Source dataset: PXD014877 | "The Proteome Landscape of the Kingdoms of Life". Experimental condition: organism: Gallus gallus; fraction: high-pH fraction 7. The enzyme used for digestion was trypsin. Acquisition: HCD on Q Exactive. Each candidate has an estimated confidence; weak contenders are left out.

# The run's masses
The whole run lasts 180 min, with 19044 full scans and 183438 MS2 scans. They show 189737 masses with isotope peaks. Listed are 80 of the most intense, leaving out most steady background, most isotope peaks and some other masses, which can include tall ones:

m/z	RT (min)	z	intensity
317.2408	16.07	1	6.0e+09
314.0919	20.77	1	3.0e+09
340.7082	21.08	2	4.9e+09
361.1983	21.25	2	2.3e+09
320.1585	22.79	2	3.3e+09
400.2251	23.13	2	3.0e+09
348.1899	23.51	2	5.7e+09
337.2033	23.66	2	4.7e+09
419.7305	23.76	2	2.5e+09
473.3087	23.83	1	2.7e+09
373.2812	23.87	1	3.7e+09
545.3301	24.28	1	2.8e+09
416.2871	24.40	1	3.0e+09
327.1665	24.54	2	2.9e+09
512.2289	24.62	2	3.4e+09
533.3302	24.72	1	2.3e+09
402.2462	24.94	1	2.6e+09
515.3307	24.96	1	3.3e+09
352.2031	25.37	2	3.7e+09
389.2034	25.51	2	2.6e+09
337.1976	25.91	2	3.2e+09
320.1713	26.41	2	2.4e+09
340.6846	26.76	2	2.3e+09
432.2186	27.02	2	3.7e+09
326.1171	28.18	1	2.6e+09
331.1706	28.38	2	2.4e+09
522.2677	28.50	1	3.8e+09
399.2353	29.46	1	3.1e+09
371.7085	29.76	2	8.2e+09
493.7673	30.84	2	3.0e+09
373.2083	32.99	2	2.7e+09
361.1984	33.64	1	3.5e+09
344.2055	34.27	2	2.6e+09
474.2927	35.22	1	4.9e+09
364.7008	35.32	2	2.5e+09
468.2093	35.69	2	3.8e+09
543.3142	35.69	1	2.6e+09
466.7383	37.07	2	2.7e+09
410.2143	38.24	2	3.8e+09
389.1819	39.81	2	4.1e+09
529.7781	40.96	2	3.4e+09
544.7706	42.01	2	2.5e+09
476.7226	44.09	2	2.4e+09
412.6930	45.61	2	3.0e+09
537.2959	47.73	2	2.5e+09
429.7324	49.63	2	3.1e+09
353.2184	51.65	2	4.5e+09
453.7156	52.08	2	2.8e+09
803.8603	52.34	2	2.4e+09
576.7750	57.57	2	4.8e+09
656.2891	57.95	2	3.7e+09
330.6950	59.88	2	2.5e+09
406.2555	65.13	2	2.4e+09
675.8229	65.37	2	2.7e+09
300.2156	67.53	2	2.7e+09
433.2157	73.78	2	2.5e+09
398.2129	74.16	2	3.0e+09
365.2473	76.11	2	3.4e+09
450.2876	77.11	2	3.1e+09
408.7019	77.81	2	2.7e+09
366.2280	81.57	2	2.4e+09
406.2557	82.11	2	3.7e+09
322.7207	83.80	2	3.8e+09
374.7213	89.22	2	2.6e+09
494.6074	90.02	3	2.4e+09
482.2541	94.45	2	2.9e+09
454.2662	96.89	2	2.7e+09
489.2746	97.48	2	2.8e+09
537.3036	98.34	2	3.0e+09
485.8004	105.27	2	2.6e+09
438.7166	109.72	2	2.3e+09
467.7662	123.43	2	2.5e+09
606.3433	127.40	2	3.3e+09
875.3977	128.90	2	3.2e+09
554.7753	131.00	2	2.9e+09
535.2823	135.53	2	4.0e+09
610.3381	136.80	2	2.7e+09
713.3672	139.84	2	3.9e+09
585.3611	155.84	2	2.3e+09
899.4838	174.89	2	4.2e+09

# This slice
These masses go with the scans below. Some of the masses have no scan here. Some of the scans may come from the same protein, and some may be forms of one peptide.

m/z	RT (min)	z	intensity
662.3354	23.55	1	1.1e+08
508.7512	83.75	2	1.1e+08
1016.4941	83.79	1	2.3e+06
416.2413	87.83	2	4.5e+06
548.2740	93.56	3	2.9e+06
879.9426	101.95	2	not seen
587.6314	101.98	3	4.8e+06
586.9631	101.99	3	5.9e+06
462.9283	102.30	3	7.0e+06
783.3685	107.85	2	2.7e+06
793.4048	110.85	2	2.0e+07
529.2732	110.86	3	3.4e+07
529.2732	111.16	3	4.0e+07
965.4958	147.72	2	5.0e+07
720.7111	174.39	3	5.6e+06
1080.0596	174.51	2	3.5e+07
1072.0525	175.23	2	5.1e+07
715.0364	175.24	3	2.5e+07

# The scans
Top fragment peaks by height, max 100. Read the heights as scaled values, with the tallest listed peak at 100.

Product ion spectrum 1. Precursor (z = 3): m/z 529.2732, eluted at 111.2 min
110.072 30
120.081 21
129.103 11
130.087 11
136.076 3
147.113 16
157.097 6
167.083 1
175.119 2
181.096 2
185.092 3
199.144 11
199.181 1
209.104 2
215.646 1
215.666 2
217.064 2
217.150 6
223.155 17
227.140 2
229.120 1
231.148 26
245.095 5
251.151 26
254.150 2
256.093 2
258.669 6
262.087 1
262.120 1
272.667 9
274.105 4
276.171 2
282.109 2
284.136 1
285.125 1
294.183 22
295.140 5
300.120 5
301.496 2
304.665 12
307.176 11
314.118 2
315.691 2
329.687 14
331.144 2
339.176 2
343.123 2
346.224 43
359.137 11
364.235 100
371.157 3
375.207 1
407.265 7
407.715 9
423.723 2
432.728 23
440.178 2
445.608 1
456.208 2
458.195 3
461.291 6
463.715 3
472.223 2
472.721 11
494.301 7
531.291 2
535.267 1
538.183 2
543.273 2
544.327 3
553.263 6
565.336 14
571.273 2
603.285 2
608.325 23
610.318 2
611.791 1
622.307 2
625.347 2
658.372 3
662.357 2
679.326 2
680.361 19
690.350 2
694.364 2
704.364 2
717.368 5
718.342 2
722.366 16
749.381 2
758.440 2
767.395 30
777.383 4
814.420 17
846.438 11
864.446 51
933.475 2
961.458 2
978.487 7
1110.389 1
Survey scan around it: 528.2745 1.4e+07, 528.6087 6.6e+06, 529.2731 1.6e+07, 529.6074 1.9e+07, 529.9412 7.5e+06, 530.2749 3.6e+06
Leading candidate: HILPM[+15.9949]NPSDASLFK (confidence 0.99)
Annotation: y1 +K (147.113); y2 +F (294.183); y3 +L (407.265); y4 +S (494.301); y5 +A (565.336); y6 +D (680.361); y7 +S (767.395); y8 +P (864.446); y8++ (432.728); y9 +N (978.487); y11++ +PM[+15.9949] (611.791); b2 +HI (251.151); b3 +L (364.235); b4 +P (461.291); b4++ (231.148); b5 +M[+15.9949] (608.325); b5++ (304.665); b6 +N (722.366); y1-H2O (129.103); y1-NH3 (130.087); y2-H2O (276.171); y6-H2O (662.357); y7-H2O (749.381); y8-H2O (846.438); y8-H2O++ (423.723); y9-NH3 (961.458); y11-NH3++ (603.285); b3-H2O (346.224); b5-CH4SO (544.327); b6-CH4SO (658.372); b6-H2O (704.364); a2 (223.155); internal PS-CO (157.097); internal PS-H2O (167.083); internal PS (185.092); internal PM[+15.9949] (245.095); internal SDA-H2O (256.093); internal M[+15.9949]N (262.087); internal SDA (274.105); internal PSD-H2O (282.109); internal PSD (300.120); internal PM[+15.9949]N (359.137); internal PSDA (371.157); internal LPM[+15.9949]N (472.223); internal PSDASL (571.273); imm(H) (110.072); imm(F) (120.081)

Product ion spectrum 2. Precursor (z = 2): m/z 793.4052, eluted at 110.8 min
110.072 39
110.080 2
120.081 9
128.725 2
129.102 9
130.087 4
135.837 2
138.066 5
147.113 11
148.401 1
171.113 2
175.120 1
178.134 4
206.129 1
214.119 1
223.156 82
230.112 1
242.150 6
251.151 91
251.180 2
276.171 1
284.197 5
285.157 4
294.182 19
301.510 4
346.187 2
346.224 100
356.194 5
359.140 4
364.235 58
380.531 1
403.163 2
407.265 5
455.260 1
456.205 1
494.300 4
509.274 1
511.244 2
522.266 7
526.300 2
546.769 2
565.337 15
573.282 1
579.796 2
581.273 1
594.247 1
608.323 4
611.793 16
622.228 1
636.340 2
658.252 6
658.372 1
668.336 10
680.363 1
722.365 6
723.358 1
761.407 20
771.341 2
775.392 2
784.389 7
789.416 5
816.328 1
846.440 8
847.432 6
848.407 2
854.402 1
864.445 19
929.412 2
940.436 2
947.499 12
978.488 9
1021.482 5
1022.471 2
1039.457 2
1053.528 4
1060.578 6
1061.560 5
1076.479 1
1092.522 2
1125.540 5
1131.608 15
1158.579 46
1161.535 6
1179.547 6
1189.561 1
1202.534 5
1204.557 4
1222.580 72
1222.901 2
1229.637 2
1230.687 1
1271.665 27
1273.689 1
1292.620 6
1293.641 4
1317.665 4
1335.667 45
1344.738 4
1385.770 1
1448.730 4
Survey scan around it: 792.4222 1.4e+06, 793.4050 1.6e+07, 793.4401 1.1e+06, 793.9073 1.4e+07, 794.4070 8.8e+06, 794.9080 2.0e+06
The same neutral mass as scan 1, in a different charge state and at about the same time. Shared peaks include that scan's y2, y3, y4, y5, y6, y8, y9 and y11++.
Leading candidate: HILPM[+15.9949]NPSDASLFK (confidence 0.99)
Annotation: y1 +K (147.113); y2 +F (294.182); y3 +L (407.265); y4 +S (494.300); y5 +A (565.337); y6 +D (680.363); y8 +PS (864.445); y9 +N (978.488); y10 +M[+15.9949] (1125.540); y11 +P (1222.580); y11++ (611.793); y12 +L (1335.667); y12++ (668.336); b2 +HI (251.151); b3 +L (364.235); b5 +PM[+15.9949] (608.323); b6 +N (722.365); b9 +PSD (1021.482); b9++ (511.244); b10 +A (1092.522); b11 +S (1179.547); b12 +L (1292.620); y1-H2O (129.102); y1-NH3 (130.087); y2-H2O (276.171); y8-H2O (846.440); y8-NH3 (847.432); y11-CH4SO (1158.579); y11-H2O (1204.557); y11-CH4SO++ (579.796); y12-CH4SO (1271.665); y12-H2O (1317.665); y12-CH4SO++ (636.340); b3-H2O (346.224); b6-CH4SO (658.372); b11-H2O (1161.535); b11-H2O++ (581.273); a2 (223.156); parent-CH4SO++ (761.407); internal PM[+15.9949]N (359.140); internal PM[+15.9949]NPSD (658.252); imm(H) (110.072); imm(F) (120.081)

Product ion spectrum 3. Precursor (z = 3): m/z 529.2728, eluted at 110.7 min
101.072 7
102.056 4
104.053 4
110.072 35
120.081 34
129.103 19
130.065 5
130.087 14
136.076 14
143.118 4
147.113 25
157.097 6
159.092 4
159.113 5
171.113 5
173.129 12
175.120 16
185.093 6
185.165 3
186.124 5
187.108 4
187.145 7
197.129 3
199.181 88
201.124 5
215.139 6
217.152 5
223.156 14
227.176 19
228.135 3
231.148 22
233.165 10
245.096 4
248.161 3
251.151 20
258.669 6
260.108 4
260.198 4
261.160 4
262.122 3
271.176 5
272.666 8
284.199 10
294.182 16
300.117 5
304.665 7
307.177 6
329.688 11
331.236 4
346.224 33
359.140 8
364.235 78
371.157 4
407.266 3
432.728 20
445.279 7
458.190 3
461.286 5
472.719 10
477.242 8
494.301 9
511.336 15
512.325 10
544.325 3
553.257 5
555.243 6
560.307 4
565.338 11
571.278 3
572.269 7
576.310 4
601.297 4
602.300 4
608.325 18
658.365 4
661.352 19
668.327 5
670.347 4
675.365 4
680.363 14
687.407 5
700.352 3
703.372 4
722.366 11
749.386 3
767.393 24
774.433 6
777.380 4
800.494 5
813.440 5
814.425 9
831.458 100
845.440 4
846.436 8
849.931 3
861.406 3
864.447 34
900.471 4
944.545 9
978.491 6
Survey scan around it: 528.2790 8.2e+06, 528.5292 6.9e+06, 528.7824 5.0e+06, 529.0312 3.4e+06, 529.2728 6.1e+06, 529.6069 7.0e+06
Same neutral mass as scan 2, at another charge and at about the same time. Recurring here: that scan's y1, y2, y3, y4, y5, y6, y8 and y9.
Leading candidate: HILPM[+15.9949]NPSDASLFK (confidence 0.99)
Annotation: y1 +K (147.113); y2 +F (294.182); y3 +L (407.266); y4 +S (494.301); y5 +A (565.338); y6 +D (680.363); y7 +S (767.393); y8 +P (864.447); y8++ (432.728); y9 +N (978.491); b2 +HI (251.151); b3 +L (364.235); b4 +P (461.286); b4++ (231.148); b5 +M[+15.9949] (608.325); b5++ (304.665); b6 +N (722.366); y1-H2O (129.103); y1-NH3 (130.087); y7-H2O (749.386); y8-H2O (846.436); b3-H2O (346.224); b5-CH4SO (544.325); b6-CH4SO (658.365); a2 (223.156); internal PS-CO (157.097); internal SL-CO (173.129); internal PS (185.093); internal IL-CO (199.181); internal SL (201.124); internal IL (227.176); internal LF-CO (233.165); internal PM[+15.9949] (245.096); internal LF (261.160); internal PSD (300.117); internal PM[+15.9949]N (359.140); internal PSDA (371.157); internal PSDAS (458.190); imm(M) (104.053); imm(H) (110.072); imm(F) (120.081)

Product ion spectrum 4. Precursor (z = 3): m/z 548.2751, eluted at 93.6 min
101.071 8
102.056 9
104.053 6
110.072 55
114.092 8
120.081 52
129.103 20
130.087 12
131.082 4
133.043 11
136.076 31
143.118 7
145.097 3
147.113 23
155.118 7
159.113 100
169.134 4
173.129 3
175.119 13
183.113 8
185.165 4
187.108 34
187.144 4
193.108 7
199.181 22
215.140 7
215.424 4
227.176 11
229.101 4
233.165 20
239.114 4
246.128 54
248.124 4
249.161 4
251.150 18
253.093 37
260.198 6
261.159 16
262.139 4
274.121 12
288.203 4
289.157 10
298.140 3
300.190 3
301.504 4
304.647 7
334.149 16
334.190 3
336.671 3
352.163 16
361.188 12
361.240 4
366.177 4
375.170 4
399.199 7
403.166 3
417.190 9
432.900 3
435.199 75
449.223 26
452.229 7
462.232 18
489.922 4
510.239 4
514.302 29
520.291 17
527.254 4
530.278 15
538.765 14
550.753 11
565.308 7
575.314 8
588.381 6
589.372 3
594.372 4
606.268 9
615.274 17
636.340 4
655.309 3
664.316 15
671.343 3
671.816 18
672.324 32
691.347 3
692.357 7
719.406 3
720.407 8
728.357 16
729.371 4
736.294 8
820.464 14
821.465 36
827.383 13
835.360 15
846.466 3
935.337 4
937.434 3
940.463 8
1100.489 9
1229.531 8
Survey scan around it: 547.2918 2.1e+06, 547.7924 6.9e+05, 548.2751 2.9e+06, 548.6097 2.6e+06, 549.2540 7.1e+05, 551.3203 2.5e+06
Leading candidate: SVILEC[+57.0215]LYHQHDK with an M+1 precursor (confidence 0.99)
Annotation: y1 +K (147.113); y2 +D (262.139); y3 +H (399.199); y4 +Q (527.254); y5 +H (664.316); y6 +Y (827.383); y7 +L (940.463); y8 +C[+57.0215] (1100.489); y8++ (550.753); y9 +E (1229.531); y9++ (615.274); y10++ +L (671.816); y11++ +I (728.357); b2 +SV (187.108); b3 +I (300.190); y1-H2O (129.103); y1-NH3 (130.087); y4-NH3 (510.239); y9-H2O++ (606.268); a2 (159.113); internal LEC[+57.0215] (403.166); imm(Q) (101.071); imm(E) (102.056); imm(H) (110.072); imm(C(cam)) (133.043); imm(Y) (136.076); y10++ M+1 (672.324)

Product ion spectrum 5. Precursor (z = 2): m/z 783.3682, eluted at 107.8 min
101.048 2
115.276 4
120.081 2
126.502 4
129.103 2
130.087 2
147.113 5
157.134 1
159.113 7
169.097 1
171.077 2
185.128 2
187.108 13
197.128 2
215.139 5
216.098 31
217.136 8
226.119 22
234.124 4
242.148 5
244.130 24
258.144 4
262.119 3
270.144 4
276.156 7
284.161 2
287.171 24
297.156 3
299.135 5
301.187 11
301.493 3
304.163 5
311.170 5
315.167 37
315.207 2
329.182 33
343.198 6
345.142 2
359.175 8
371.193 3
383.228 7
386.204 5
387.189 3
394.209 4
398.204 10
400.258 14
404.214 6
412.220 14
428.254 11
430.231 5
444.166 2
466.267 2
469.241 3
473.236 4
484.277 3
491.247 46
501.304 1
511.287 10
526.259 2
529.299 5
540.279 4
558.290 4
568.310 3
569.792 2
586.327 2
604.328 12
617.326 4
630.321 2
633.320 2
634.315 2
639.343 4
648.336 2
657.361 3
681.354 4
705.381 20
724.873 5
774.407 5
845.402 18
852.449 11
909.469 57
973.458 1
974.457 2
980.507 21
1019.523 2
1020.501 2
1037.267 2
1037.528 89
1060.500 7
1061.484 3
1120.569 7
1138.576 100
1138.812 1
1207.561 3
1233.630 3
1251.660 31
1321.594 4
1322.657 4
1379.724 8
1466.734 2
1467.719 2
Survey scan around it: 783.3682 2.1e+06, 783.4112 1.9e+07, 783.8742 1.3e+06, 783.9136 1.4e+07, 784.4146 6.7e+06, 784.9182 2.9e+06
Leading candidate: MINFSQPDTIDER (confidence 0.90)
Annotation: y2 +ER (304.163); y5 +TID (633.320); y7 +PD (845.402); y8 +Q (973.458); y9 +S (1060.500); y10 +F (1207.561); y11 +N (1321.594); b3 +MIN (359.175); a2 (217.136); imm(F) (120.081)
Likely co-fragmented peptide: VSGALTGAGFTISQEK, 2+, precursor 783.41. Ions: y1 (147.113); b2 (187.108); b3 (244.130); y2 (276.156); b4 (315.167); y3 (404.214); b5 (428.254); y4 (491.247); b6 (529.299); y5 (604.328); b8 (657.361); y6 (705.381); y7 (852.449); y8 (909.469); y9 (980.507); y10 (1037.528); y11 (1138.576); y12 (1251.660); y14 (1379.724)

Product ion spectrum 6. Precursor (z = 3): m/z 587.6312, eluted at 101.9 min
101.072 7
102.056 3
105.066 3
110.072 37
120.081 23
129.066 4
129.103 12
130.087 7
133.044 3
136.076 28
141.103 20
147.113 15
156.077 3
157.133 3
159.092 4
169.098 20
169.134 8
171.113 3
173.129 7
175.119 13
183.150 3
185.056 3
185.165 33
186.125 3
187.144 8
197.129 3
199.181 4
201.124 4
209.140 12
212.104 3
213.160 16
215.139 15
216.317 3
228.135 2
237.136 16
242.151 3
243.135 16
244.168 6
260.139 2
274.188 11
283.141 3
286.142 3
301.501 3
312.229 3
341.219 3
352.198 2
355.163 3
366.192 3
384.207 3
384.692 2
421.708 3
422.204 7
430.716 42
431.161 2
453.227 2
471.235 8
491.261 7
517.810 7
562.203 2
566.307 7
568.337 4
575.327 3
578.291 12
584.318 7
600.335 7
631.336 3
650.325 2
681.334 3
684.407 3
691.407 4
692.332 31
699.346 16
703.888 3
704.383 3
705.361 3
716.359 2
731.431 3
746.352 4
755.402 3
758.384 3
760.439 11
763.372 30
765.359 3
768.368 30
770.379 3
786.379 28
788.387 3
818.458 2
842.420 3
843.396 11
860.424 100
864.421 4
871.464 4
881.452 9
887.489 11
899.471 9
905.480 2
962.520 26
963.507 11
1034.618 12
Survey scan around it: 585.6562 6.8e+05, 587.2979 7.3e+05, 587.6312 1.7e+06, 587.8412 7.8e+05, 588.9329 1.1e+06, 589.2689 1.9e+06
Leading candidate: HVFSLDSLPANSQTSR with an M+2 precursor (confidence 0.99)
Annotation: y1 +R (175.119); y4 +QTS (491.261); y5 +S (578.291); y6 +N (692.332); y7 +A (763.372); y8 +P (860.424); y8++ (430.716); b2 +HV (237.136); b3 +F (384.207); b4 +S (471.235); b5 +L (584.318); b6 +D (699.346); b7 +S (786.379); b8 +L (899.471); y7-NH3 (746.352); y8-H2O (842.420); y8-NH3 (843.396); y8-H2O++ (421.708); y8-NH3++ (422.204); b3-H2O (366.192); b4-H2O (453.227); b5-H2O (566.307); b6-H2O (681.334); b7-H2O (768.368); b7-H2O++ (384.692); b8-H2O (881.452); a2 (209.140); a7 (758.384); a8 (871.464); internal PA-CO (141.103); internal PA (169.098); internal SL-CO (173.129); internal SL (201.124); internal PAN (283.141); imm(Q) (101.072); imm(H) (110.072); imm(F) (120.081)

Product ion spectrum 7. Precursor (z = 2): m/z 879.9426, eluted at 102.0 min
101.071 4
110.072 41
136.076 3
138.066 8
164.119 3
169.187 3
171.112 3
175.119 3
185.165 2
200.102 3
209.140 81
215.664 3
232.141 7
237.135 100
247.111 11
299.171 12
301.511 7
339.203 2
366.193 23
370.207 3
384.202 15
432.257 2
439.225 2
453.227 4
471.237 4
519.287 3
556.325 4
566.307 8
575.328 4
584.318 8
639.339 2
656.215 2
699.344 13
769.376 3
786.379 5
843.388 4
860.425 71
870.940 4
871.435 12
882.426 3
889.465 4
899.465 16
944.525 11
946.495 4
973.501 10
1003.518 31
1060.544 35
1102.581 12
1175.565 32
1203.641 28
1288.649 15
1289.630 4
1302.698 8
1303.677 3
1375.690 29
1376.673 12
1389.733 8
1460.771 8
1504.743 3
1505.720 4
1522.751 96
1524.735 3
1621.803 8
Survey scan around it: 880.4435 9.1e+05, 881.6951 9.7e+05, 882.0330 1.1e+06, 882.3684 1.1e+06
Leading candidate: HVFSLDSLPANSQTSR (confidence 0.99)
Annotation: y1 +R (175.119); y8 (860.425); y9 +L (973.501); y10 +S (1060.544); y11 +D (1175.565); y12 +L (1288.649); y13 +S (1375.690); y14 +F (1522.751); y15 +V (1621.803); b2 +HV (237.135); b3 +F (384.202); b4 +S (471.237); b5 +L (584.318); b6 +D (699.344); b7 +S (786.379); b8 +L (899.465); y8-NH3 (843.388); y14-H2O (1504.743); y14-NH3 (1505.720); b3-H2O (366.193); b4-H2O (453.227); b5-H2O (566.307); a2 (209.140); a5 (556.325); parent-H2O++ (870.940); parent-NH3++ (871.435); imm(Q) (101.071); imm(H) (110.072)
Likely co-fragmented peptide: VAQASVTVGGEQISSIGR, 2+, precursor 879.98. Ions: b2 (171.112); y2 (232.141); b3 (299.171); b4 (370.207); y4 (432.257); y5 (519.287); y9 (946.495); y10 (1003.518); y11 (1102.581); y12 (1203.641); y13 (1302.698); y14 (1389.733); y15 (1460.771)

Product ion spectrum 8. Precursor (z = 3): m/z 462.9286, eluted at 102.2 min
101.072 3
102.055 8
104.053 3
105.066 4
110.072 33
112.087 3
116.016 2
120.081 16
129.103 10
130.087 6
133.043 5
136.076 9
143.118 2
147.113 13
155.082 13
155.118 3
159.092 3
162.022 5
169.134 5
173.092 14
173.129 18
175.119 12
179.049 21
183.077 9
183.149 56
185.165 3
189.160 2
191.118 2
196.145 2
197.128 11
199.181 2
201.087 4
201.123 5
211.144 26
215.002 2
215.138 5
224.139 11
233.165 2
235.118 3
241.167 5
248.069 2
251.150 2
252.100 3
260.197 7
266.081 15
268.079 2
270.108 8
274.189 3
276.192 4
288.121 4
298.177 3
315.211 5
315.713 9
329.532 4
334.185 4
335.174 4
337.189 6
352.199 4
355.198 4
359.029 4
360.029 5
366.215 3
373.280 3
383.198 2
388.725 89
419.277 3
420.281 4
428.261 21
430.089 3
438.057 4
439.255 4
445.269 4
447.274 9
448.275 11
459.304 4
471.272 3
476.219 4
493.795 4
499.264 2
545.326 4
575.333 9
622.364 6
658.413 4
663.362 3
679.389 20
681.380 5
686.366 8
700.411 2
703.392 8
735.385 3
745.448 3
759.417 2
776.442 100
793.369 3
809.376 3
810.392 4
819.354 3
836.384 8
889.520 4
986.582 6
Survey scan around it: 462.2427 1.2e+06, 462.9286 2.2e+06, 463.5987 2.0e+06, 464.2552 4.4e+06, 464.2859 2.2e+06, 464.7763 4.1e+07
Leading candidate: EASLPLPGYK[+57.0215]VR (confidence 0.90)
Annotation: y1 +R (175.119); y2 +V (274.189); y3 +K[+57.0215] (459.304); y4 +Y (622.364); y5 +G (679.389); y6 +P (776.442); y6++ (388.725); y7 +L (889.520); y7++ (445.269); y8 +P (986.582); y8++ (493.795); b2 +EA (201.087); b3 +S (288.121); y6-NH3 (759.417); b2-H2O (183.077); b3-H2O (270.108); b4-H2O (383.198); a1 (102.055); a2 (173.092); internal SLP (298.177); imm(R-NH3) (112.087); imm(Y) (136.076)

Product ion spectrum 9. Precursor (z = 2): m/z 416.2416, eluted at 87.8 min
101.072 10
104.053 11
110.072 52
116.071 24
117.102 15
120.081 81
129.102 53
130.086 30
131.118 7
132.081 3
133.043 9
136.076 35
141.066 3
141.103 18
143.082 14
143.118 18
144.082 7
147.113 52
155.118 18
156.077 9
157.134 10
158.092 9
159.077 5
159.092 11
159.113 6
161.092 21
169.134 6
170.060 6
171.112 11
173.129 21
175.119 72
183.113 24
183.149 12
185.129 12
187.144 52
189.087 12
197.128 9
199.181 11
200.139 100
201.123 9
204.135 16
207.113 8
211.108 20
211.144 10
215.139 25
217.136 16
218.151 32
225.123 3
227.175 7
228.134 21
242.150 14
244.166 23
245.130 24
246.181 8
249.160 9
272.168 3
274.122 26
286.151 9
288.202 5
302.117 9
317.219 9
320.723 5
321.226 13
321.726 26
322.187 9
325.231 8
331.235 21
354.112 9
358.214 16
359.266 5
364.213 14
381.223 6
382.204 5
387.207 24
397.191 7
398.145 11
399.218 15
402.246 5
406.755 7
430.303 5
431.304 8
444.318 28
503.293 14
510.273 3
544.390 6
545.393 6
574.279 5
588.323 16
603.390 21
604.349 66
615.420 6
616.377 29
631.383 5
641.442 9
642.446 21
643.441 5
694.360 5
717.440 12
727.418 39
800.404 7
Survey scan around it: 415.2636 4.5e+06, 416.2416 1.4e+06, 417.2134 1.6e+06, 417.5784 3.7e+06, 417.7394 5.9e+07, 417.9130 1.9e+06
Leading candidate: NLC[+57.0215]LLAK (confidence 0.99)
Annotation: y1 +K (147.113); y2 +A (218.151); y3 +L (331.235); y4 +L (444.318); y5 +C[+57.0215] (604.349); y6 +L (717.440); b2 +NL (228.134); y1-H2O (129.102); y1-NH3 (130.086); y2-NH3 (201.123); b2-NH3 (211.108); a2 (200.139); internal LC[+57.0215]L (387.207); imm(C(cam)) (133.043)

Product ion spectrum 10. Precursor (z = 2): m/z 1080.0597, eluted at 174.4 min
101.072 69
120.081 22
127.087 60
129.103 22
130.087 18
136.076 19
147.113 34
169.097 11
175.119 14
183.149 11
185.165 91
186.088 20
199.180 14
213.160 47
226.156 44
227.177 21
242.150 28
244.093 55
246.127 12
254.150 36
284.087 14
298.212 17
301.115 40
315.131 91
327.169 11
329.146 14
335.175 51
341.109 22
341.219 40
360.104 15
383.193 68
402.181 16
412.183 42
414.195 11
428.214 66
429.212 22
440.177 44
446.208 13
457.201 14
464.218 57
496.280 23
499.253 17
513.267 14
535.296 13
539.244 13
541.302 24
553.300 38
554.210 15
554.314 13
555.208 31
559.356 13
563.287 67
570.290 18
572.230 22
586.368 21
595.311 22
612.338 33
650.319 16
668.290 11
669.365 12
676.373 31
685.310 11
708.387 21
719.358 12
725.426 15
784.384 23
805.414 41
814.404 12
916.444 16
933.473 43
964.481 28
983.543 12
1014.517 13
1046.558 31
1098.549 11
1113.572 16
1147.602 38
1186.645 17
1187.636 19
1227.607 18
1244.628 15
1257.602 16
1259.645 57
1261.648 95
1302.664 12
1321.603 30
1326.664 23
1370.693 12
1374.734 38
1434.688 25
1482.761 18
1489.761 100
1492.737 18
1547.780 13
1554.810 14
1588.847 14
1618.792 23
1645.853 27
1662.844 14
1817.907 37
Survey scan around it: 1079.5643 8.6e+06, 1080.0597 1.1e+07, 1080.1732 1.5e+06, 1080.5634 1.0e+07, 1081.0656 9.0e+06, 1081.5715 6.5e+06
Leading candidate: NEALIALLNEGEELDQLM[+15.9949]K (confidence 0.90)
Annotation: y1 +K (147.113); y4 +QLM[+15.9949] (535.296); y5 +D (650.319); y11 (1321.603); y12 +L (1434.688); y13 +L (1547.780); y14 +A (1618.792); b2 +NE (244.093); b3 +A (315.131); b4 +L (428.214); b5 +I (541.302); b6 +A (612.338); b7 +L (725.426); y1-H2O (129.103); y1-NH3 (130.087); y11-CH4SO (1257.602); y12-CH4SO (1370.693); y14-CH4SO (1554.810); y18-NH3++ (1014.517); b6-NH3 (595.311); b7-NH3 (708.387); b14-NH3 (1492.737); imm(Q) (101.072)
Likely co-fragmented peptide: VIQGDGVDINTLQEIVEGMK, 2+, precursor 1079.56. Ions: b2 (213.160); y3 (335.175); b3 (341.219); y4 (464.218); b5 (513.267); y5 (563.287); b6 (570.290); b7 (669.365); y6 (676.373); b8 (784.384); y7 (805.414); y8 (933.473); y9 (1046.558); y10 (1147.602); y11 (1261.648); y12 (1374.734); y13 (1489.761); y15 (1645.853); y17 (1817.907)

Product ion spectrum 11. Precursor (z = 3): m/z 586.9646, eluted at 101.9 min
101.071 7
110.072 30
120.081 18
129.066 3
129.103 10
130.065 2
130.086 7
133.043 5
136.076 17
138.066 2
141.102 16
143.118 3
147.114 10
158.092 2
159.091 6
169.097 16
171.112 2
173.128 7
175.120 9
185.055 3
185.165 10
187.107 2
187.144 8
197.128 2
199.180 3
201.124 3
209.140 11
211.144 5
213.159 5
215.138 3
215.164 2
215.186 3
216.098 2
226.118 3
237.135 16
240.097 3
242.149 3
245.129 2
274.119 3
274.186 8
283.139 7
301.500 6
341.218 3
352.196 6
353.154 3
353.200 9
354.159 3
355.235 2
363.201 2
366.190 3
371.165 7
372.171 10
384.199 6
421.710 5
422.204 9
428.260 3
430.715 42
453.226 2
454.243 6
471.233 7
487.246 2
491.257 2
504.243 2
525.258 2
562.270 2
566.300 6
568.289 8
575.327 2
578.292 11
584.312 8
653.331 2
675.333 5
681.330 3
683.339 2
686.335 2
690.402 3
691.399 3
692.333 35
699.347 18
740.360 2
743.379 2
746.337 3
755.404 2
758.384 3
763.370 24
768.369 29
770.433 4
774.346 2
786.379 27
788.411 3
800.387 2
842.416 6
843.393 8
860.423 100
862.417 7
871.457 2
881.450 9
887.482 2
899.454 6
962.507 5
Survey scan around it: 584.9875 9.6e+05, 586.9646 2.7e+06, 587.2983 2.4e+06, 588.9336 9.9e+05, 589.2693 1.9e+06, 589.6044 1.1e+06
The same neutral mass as scan 7, in a different charge state and at about the same time. The peaks in common include that scan's b2, b3, b4, b6, b7, b8, y1 and y8.
Leading candidate: HVFSLDSLPANSQTSR (confidence 0.99)
Annotation: y1 +R (175.120); y3 +TS (363.201); y4 +Q (491.257); y5 +S (578.292); y6 +N (692.333); y7 +A (763.370); y8 +P (860.423); y8++ (430.715); b2 +HV (237.135); b3 +F (384.199); b4 +S (471.233); b6 +LD (699.347); b7 +S (786.379); b8 +L (899.454); y1-NH3 (158.092); y2-NH3 (245.129); y7-NH3 (746.337); y8-H2O (842.416); y8-NH3 (843.393); y8-H2O++ (421.710); y8-NH3++ (422.204); b3-H2O (366.190); b4-H2O (453.226); b6-H2O (681.330); b7-H2O (768.369); b8-H2O (881.450); b14-H2O++ (740.360); a2 (209.140); a7 (758.384); internal PA-CO (141.102); internal PA (169.097); internal SL-CO (173.128); internal SL (201.124); internal LP (211.144); internal SQ (216.098); internal PAN (283.139); imm(Q) (101.071); imm(H) (110.072); imm(F) (120.081)

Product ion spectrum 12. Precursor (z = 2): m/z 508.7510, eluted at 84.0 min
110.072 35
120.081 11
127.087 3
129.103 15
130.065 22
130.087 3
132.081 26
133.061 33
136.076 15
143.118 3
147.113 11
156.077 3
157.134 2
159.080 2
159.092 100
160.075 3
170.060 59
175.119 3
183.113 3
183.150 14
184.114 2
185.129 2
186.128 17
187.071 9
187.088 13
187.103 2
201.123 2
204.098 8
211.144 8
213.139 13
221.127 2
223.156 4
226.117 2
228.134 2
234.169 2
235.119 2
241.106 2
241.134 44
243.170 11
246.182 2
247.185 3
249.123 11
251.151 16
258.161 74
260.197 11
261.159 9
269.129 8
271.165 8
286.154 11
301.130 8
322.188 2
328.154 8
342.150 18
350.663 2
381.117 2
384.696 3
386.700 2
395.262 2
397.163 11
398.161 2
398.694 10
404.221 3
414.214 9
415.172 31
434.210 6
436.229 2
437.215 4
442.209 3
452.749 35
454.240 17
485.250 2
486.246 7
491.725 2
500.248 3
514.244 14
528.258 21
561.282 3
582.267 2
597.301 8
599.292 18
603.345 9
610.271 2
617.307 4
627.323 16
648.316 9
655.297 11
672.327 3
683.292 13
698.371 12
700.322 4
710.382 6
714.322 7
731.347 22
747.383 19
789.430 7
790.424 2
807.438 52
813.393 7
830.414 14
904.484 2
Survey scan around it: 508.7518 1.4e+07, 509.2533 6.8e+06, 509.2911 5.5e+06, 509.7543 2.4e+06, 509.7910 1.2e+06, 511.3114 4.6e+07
Leading candidate: WVNYHLAN (confidence 0.99)
Annotation: y1 +N (133.061); y2 +A (204.098); y4 +HL (454.240); y5 +Y (617.307); y6 +N (731.347); y7 +V (830.414); b2 +WV (286.154); b5 +NYH (700.322); b5++ (350.663); b6 +L (813.393); y2-NH3 (187.071); y4-H2O (436.229); y4-NH3 (437.215); y6-NH3 (714.322); b5-NH3 (683.292); b5-NH3++ (342.150); b6-NH3++ (398.694); b7-NH3++ (434.210); a2 (258.161); a5 (672.327); internal HLA (322.188); internal YHL (414.214); internal NYH (415.172); internal YHLA (485.250); internal VNYH (514.244); internal NYHL (528.258); imm(H) (110.072); imm(Y) (136.076); imm(W) (159.092)

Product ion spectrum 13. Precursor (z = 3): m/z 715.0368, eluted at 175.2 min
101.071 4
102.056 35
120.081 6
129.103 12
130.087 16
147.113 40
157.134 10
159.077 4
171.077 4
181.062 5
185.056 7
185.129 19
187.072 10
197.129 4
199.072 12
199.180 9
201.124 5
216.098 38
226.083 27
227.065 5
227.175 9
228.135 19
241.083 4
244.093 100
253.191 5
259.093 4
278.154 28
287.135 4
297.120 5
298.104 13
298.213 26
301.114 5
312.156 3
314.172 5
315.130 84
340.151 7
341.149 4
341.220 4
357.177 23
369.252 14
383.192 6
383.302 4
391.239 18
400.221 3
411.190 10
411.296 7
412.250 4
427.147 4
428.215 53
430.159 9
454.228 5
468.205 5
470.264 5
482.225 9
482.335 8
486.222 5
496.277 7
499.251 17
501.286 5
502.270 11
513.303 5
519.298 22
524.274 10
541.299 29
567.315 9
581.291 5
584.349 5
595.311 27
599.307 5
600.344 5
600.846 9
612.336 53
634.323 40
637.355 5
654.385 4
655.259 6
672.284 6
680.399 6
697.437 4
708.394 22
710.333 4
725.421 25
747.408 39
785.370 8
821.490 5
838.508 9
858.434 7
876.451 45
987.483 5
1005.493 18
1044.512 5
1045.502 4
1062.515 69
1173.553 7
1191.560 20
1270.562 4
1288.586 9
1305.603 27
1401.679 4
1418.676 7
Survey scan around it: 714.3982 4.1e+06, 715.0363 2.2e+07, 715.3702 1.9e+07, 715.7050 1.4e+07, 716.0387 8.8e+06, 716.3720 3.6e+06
Against scan 10, the neutral mass is about 16.02 Da lighter. Recurring here: that scan's b2, b3, b4, b5, b6, b7 and y1. Shifted by that mass: scan 10's y11 to 1305.603, y12 to 1418.676.
Leading candidate: NEALIALLNEGEELDQLMK (confidence 0.99)
Annotation: y1 +K (147.113); y2 +M (278.154); y3 +L (391.239); y4 +Q (519.298); y5 +D (634.323); y6 +L (747.408); y7 +E (876.451); y8 +E (1005.493); y9 +G (1062.515); y10 +E (1191.560); y11 +N (1305.603); y12 +L (1418.676); b2 +NE (244.093); b3 +A (315.130); b4 +L (428.215); b5 +I (541.299); b6 +A (612.336); b7 +L (725.421); b8 +L (838.508); y1-H2O (129.103); y1-NH3 (130.087); y4-H2O (501.286); y4-NH3 (502.270); y8-H2O (987.483); y9-H2O (1044.512); y10-H2O (1173.553); y11-NH3 (1288.586); b2-H2O (226.083); b2-NH3 (227.065); b3-H2O (297.120); b3-NH3 (298.104); b4-NH3 (411.190); b5-NH3 (524.274); b6-NH3 (595.311); b7-NH3 (708.394); a2 (216.098); a3 (287.135); a4 (400.221); a5 (513.303); internal AL-CO (157.134); internal EG-CO (159.077); internal AL (185.129); internal EG (187.072); internal LI-CO (199.180); internal LI (227.175); internal LN (228.135); internal EE-H2O (241.083); internal EE (259.093); internal ALI (298.213); internal NEG (301.114); internal EAL (314.172); internal LLN (341.220); internal LNE (357.177); internal ALIA (369.252); internal LIAL (411.296); internal NEGE (430.159); internal LLNE (470.264); internal ELDQ (486.222); imm(Q) (101.071); imm(E) (102.056)

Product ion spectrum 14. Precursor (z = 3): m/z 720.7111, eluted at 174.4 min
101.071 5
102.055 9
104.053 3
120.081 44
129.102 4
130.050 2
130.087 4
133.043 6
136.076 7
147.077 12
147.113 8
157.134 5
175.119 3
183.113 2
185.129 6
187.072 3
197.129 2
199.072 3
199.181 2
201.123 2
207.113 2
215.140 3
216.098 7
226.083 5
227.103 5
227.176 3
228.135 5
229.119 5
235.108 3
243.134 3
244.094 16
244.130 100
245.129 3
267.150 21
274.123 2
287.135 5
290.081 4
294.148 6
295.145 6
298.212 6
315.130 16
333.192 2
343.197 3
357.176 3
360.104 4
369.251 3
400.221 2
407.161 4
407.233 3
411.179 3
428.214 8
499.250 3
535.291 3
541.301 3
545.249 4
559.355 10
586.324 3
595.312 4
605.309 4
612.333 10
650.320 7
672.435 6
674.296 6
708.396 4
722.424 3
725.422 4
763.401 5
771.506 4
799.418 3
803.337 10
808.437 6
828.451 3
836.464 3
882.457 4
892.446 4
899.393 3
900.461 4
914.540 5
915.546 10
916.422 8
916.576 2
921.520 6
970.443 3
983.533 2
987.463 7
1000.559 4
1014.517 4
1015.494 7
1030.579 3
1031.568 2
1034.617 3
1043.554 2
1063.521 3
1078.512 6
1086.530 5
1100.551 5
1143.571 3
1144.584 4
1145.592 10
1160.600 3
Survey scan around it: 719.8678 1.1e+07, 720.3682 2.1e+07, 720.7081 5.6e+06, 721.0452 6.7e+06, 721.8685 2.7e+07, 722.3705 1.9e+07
Leading candidate: NEALIALLNEGEELDQLM[+15.9949]K with an M+1 precursor (confidence 0.85)
Annotation: y1 +K (147.113); y2 +M[+15.9949] (294.148); y3 +L (407.233); y4 +Q (535.291); y5 +D (650.320); y6 +L (763.401); y7 +E (892.446); y9 +GE (1078.512); b2 +NE (244.094); b3 +A (315.130); b4 +L (428.214); b5 +I (541.301); b6 +A (612.333); b7 +L (725.422); y1-H2O (129.102); y1-NH3 (130.087); y5-CH4SO (586.324); y7-CH4SO (828.451); y18-NH3++ (1014.517); b2-H2O (226.083); b6-NH3 (595.312); b7-NH3 (708.396); a2 (216.098); a3 (287.135); a4 (400.221); internal ALI (298.212); internal LNE (357.176); internal ALIA (369.251); imm(Q) (101.071); imm(E) (102.055); imm(M) (104.053)

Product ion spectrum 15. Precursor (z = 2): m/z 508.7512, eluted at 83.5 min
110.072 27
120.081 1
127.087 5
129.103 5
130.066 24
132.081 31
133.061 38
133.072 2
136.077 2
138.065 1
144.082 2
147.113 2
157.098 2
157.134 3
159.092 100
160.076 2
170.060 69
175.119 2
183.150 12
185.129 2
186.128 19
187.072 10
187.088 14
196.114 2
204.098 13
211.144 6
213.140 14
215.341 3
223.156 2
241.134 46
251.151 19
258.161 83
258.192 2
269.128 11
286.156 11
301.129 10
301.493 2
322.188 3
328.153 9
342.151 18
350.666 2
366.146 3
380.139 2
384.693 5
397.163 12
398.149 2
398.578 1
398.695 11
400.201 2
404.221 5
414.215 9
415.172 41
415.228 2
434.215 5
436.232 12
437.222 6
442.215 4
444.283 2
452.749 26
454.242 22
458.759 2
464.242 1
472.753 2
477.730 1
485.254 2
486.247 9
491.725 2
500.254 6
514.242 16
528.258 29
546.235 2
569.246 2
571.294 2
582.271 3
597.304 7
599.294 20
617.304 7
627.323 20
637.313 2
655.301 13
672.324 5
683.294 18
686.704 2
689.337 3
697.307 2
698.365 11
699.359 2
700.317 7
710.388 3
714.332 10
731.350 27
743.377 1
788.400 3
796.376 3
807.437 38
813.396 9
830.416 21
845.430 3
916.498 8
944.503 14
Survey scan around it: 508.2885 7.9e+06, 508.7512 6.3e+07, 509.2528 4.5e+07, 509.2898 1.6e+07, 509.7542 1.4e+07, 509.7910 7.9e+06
The same precursor as scan 12. Shared peaks include scan 12's b5++, b6, y1, y2, y4, y5, y6 and y7.
Leading candidate: WVNYHLAN (confidence 0.99)
Annotation: y1 +N (133.061); y2 +A (204.098); y4 +HL (454.242); y5 +Y (617.304); y6 +N (731.350); y7 +V (830.416); b2 +WV (286.156); b3 +N (400.201); b5 +YH (700.317); b5++ (350.666); b6 +L (813.396); y2-NH3 (187.072); y4-H2O (436.232); b4-NH3 (546.235); b5-NH3 (683.294); b5-NH3++ (342.151); b6-NH3 (796.376); b6-NH3++ (398.695); b7-NH3++ (434.215); a2 (258.161); a5 (672.324); internal HLA (322.188); internal YHL (414.215); internal NYH (415.172); internal YHLA (485.254); internal VNYH (514.242); internal NYHL (528.258); imm(H) (110.072); imm(Y) (136.077); imm(W) (159.092)

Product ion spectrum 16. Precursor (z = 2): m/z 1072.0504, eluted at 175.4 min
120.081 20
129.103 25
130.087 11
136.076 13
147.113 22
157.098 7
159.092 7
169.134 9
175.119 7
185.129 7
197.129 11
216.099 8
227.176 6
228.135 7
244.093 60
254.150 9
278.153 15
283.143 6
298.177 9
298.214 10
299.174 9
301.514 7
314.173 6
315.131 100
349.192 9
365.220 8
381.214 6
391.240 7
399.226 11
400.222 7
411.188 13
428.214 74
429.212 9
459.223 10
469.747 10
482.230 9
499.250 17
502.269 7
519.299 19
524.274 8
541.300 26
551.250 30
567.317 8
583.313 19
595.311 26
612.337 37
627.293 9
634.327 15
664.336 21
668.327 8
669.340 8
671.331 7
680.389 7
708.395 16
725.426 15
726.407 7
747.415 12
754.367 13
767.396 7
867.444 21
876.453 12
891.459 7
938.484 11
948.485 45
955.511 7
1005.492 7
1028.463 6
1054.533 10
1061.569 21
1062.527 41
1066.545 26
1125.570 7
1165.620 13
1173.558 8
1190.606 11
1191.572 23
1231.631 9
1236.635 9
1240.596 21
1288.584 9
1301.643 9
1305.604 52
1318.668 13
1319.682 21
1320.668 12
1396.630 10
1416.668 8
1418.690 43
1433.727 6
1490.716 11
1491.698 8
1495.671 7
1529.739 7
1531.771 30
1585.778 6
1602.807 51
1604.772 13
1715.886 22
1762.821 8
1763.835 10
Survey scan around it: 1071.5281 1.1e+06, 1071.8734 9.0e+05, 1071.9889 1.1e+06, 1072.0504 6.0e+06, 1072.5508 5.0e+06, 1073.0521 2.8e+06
Same neutral mass as scan 13, in a different charge state and at about the same time. Recurring here: scan 13's y5, y6, y7, y8, y9, y10, y11 and y12.
Leading candidate: NEALIALLNEGEELDQLMK (confidence 0.99)
Annotation: y1 +K (147.113); y2 +M (278.153); y3 +L (391.240); y4 +Q (519.299); y5 +D (634.327); y6 +L (747.415); y7 +E (876.453); y8 +E (1005.492); y9 +G (1062.527); y10 +E (1191.572); y11 +N (1305.604); y12 +L (1418.690); y13 +L (1531.771); y14 +A (1602.807); y15 +I (1715.886); b2 +NE (244.093); b3 +A (315.131); b4 +L (428.214); b5 +I (541.300); b6 +A (612.337); b7 +L (725.426); y1-H2O (129.103); y1-NH3 (130.087); y4-NH3 (502.269); y10-H2O (1173.558); y11-NH3 (1288.584); y14-NH3 (1585.778); b4-NH3 (411.188); b5-NH3 (524.274); b6-NH3 (595.311); b7-NH3 (708.395); a2 (216.099); a4 (400.222); internal AL (185.129); internal LI (227.176); internal LN (228.135); internal ALI (298.214); internal EAL (314.173)

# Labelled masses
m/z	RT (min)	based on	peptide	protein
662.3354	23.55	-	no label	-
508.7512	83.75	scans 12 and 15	WVNYHLAN	PLS1
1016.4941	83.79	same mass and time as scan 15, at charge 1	WVNYHLAN	PLS1
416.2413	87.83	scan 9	NLC[+57.0215]LLAK	KAT6A (or a close relative)
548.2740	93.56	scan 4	SVILEC[+57.0215]LYHQHDK with an M+1 precursor	KAT6A
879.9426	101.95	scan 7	HVFSLDSLPANSQTSR	KAT6A
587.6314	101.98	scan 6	HVFSLDSLPANSQTSR with an M+2 precursor	KAT6A
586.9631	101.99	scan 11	HVFSLDSLPANSQTSR	KAT6A
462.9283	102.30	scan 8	EASLPLPGYK[+57.0215]VR	PLS1
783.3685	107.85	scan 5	MINFSQPDTIDER	PLS1
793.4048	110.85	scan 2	HILPM[+15.9949]NPSDASLFK	PLS1
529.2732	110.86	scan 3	HILPM[+15.9949]NPSDASLFK	PLS1
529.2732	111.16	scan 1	HILPM[+15.9949]NPSDASLFK	PLS1
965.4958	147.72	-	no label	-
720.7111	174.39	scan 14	NEALIALLNEGEELDQLM[+15.9949]K with an M+1 precursor	PLS1
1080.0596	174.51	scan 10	NEALIALLNEGEELDQLM[+15.9949]K	PLS1
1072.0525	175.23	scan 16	NEALIALLNEGEELDQLMK	PLS1
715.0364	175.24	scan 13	NEALIALLNEGEELDQLMK	PLS1

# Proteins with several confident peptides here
- Scans 1, 2, 3, 5, 8, 10, 12, 13, 14, 15 and 16: 5 peptides of Plastin-1 (PLS1, P19179). These scans cover residues 42-53, 144-157, 168-180, 247-265 and 275-282 of its 630 residues.
- Scans 4, 6, 7, 9 and 11: 3 peptides of Histone acetyltransferase (KAT6A, A0A8V0Z594). These scans cover residues 463-469, 568-580 and 720-735 of its 1880 residues. 1 of the peptides could also come from a close relative.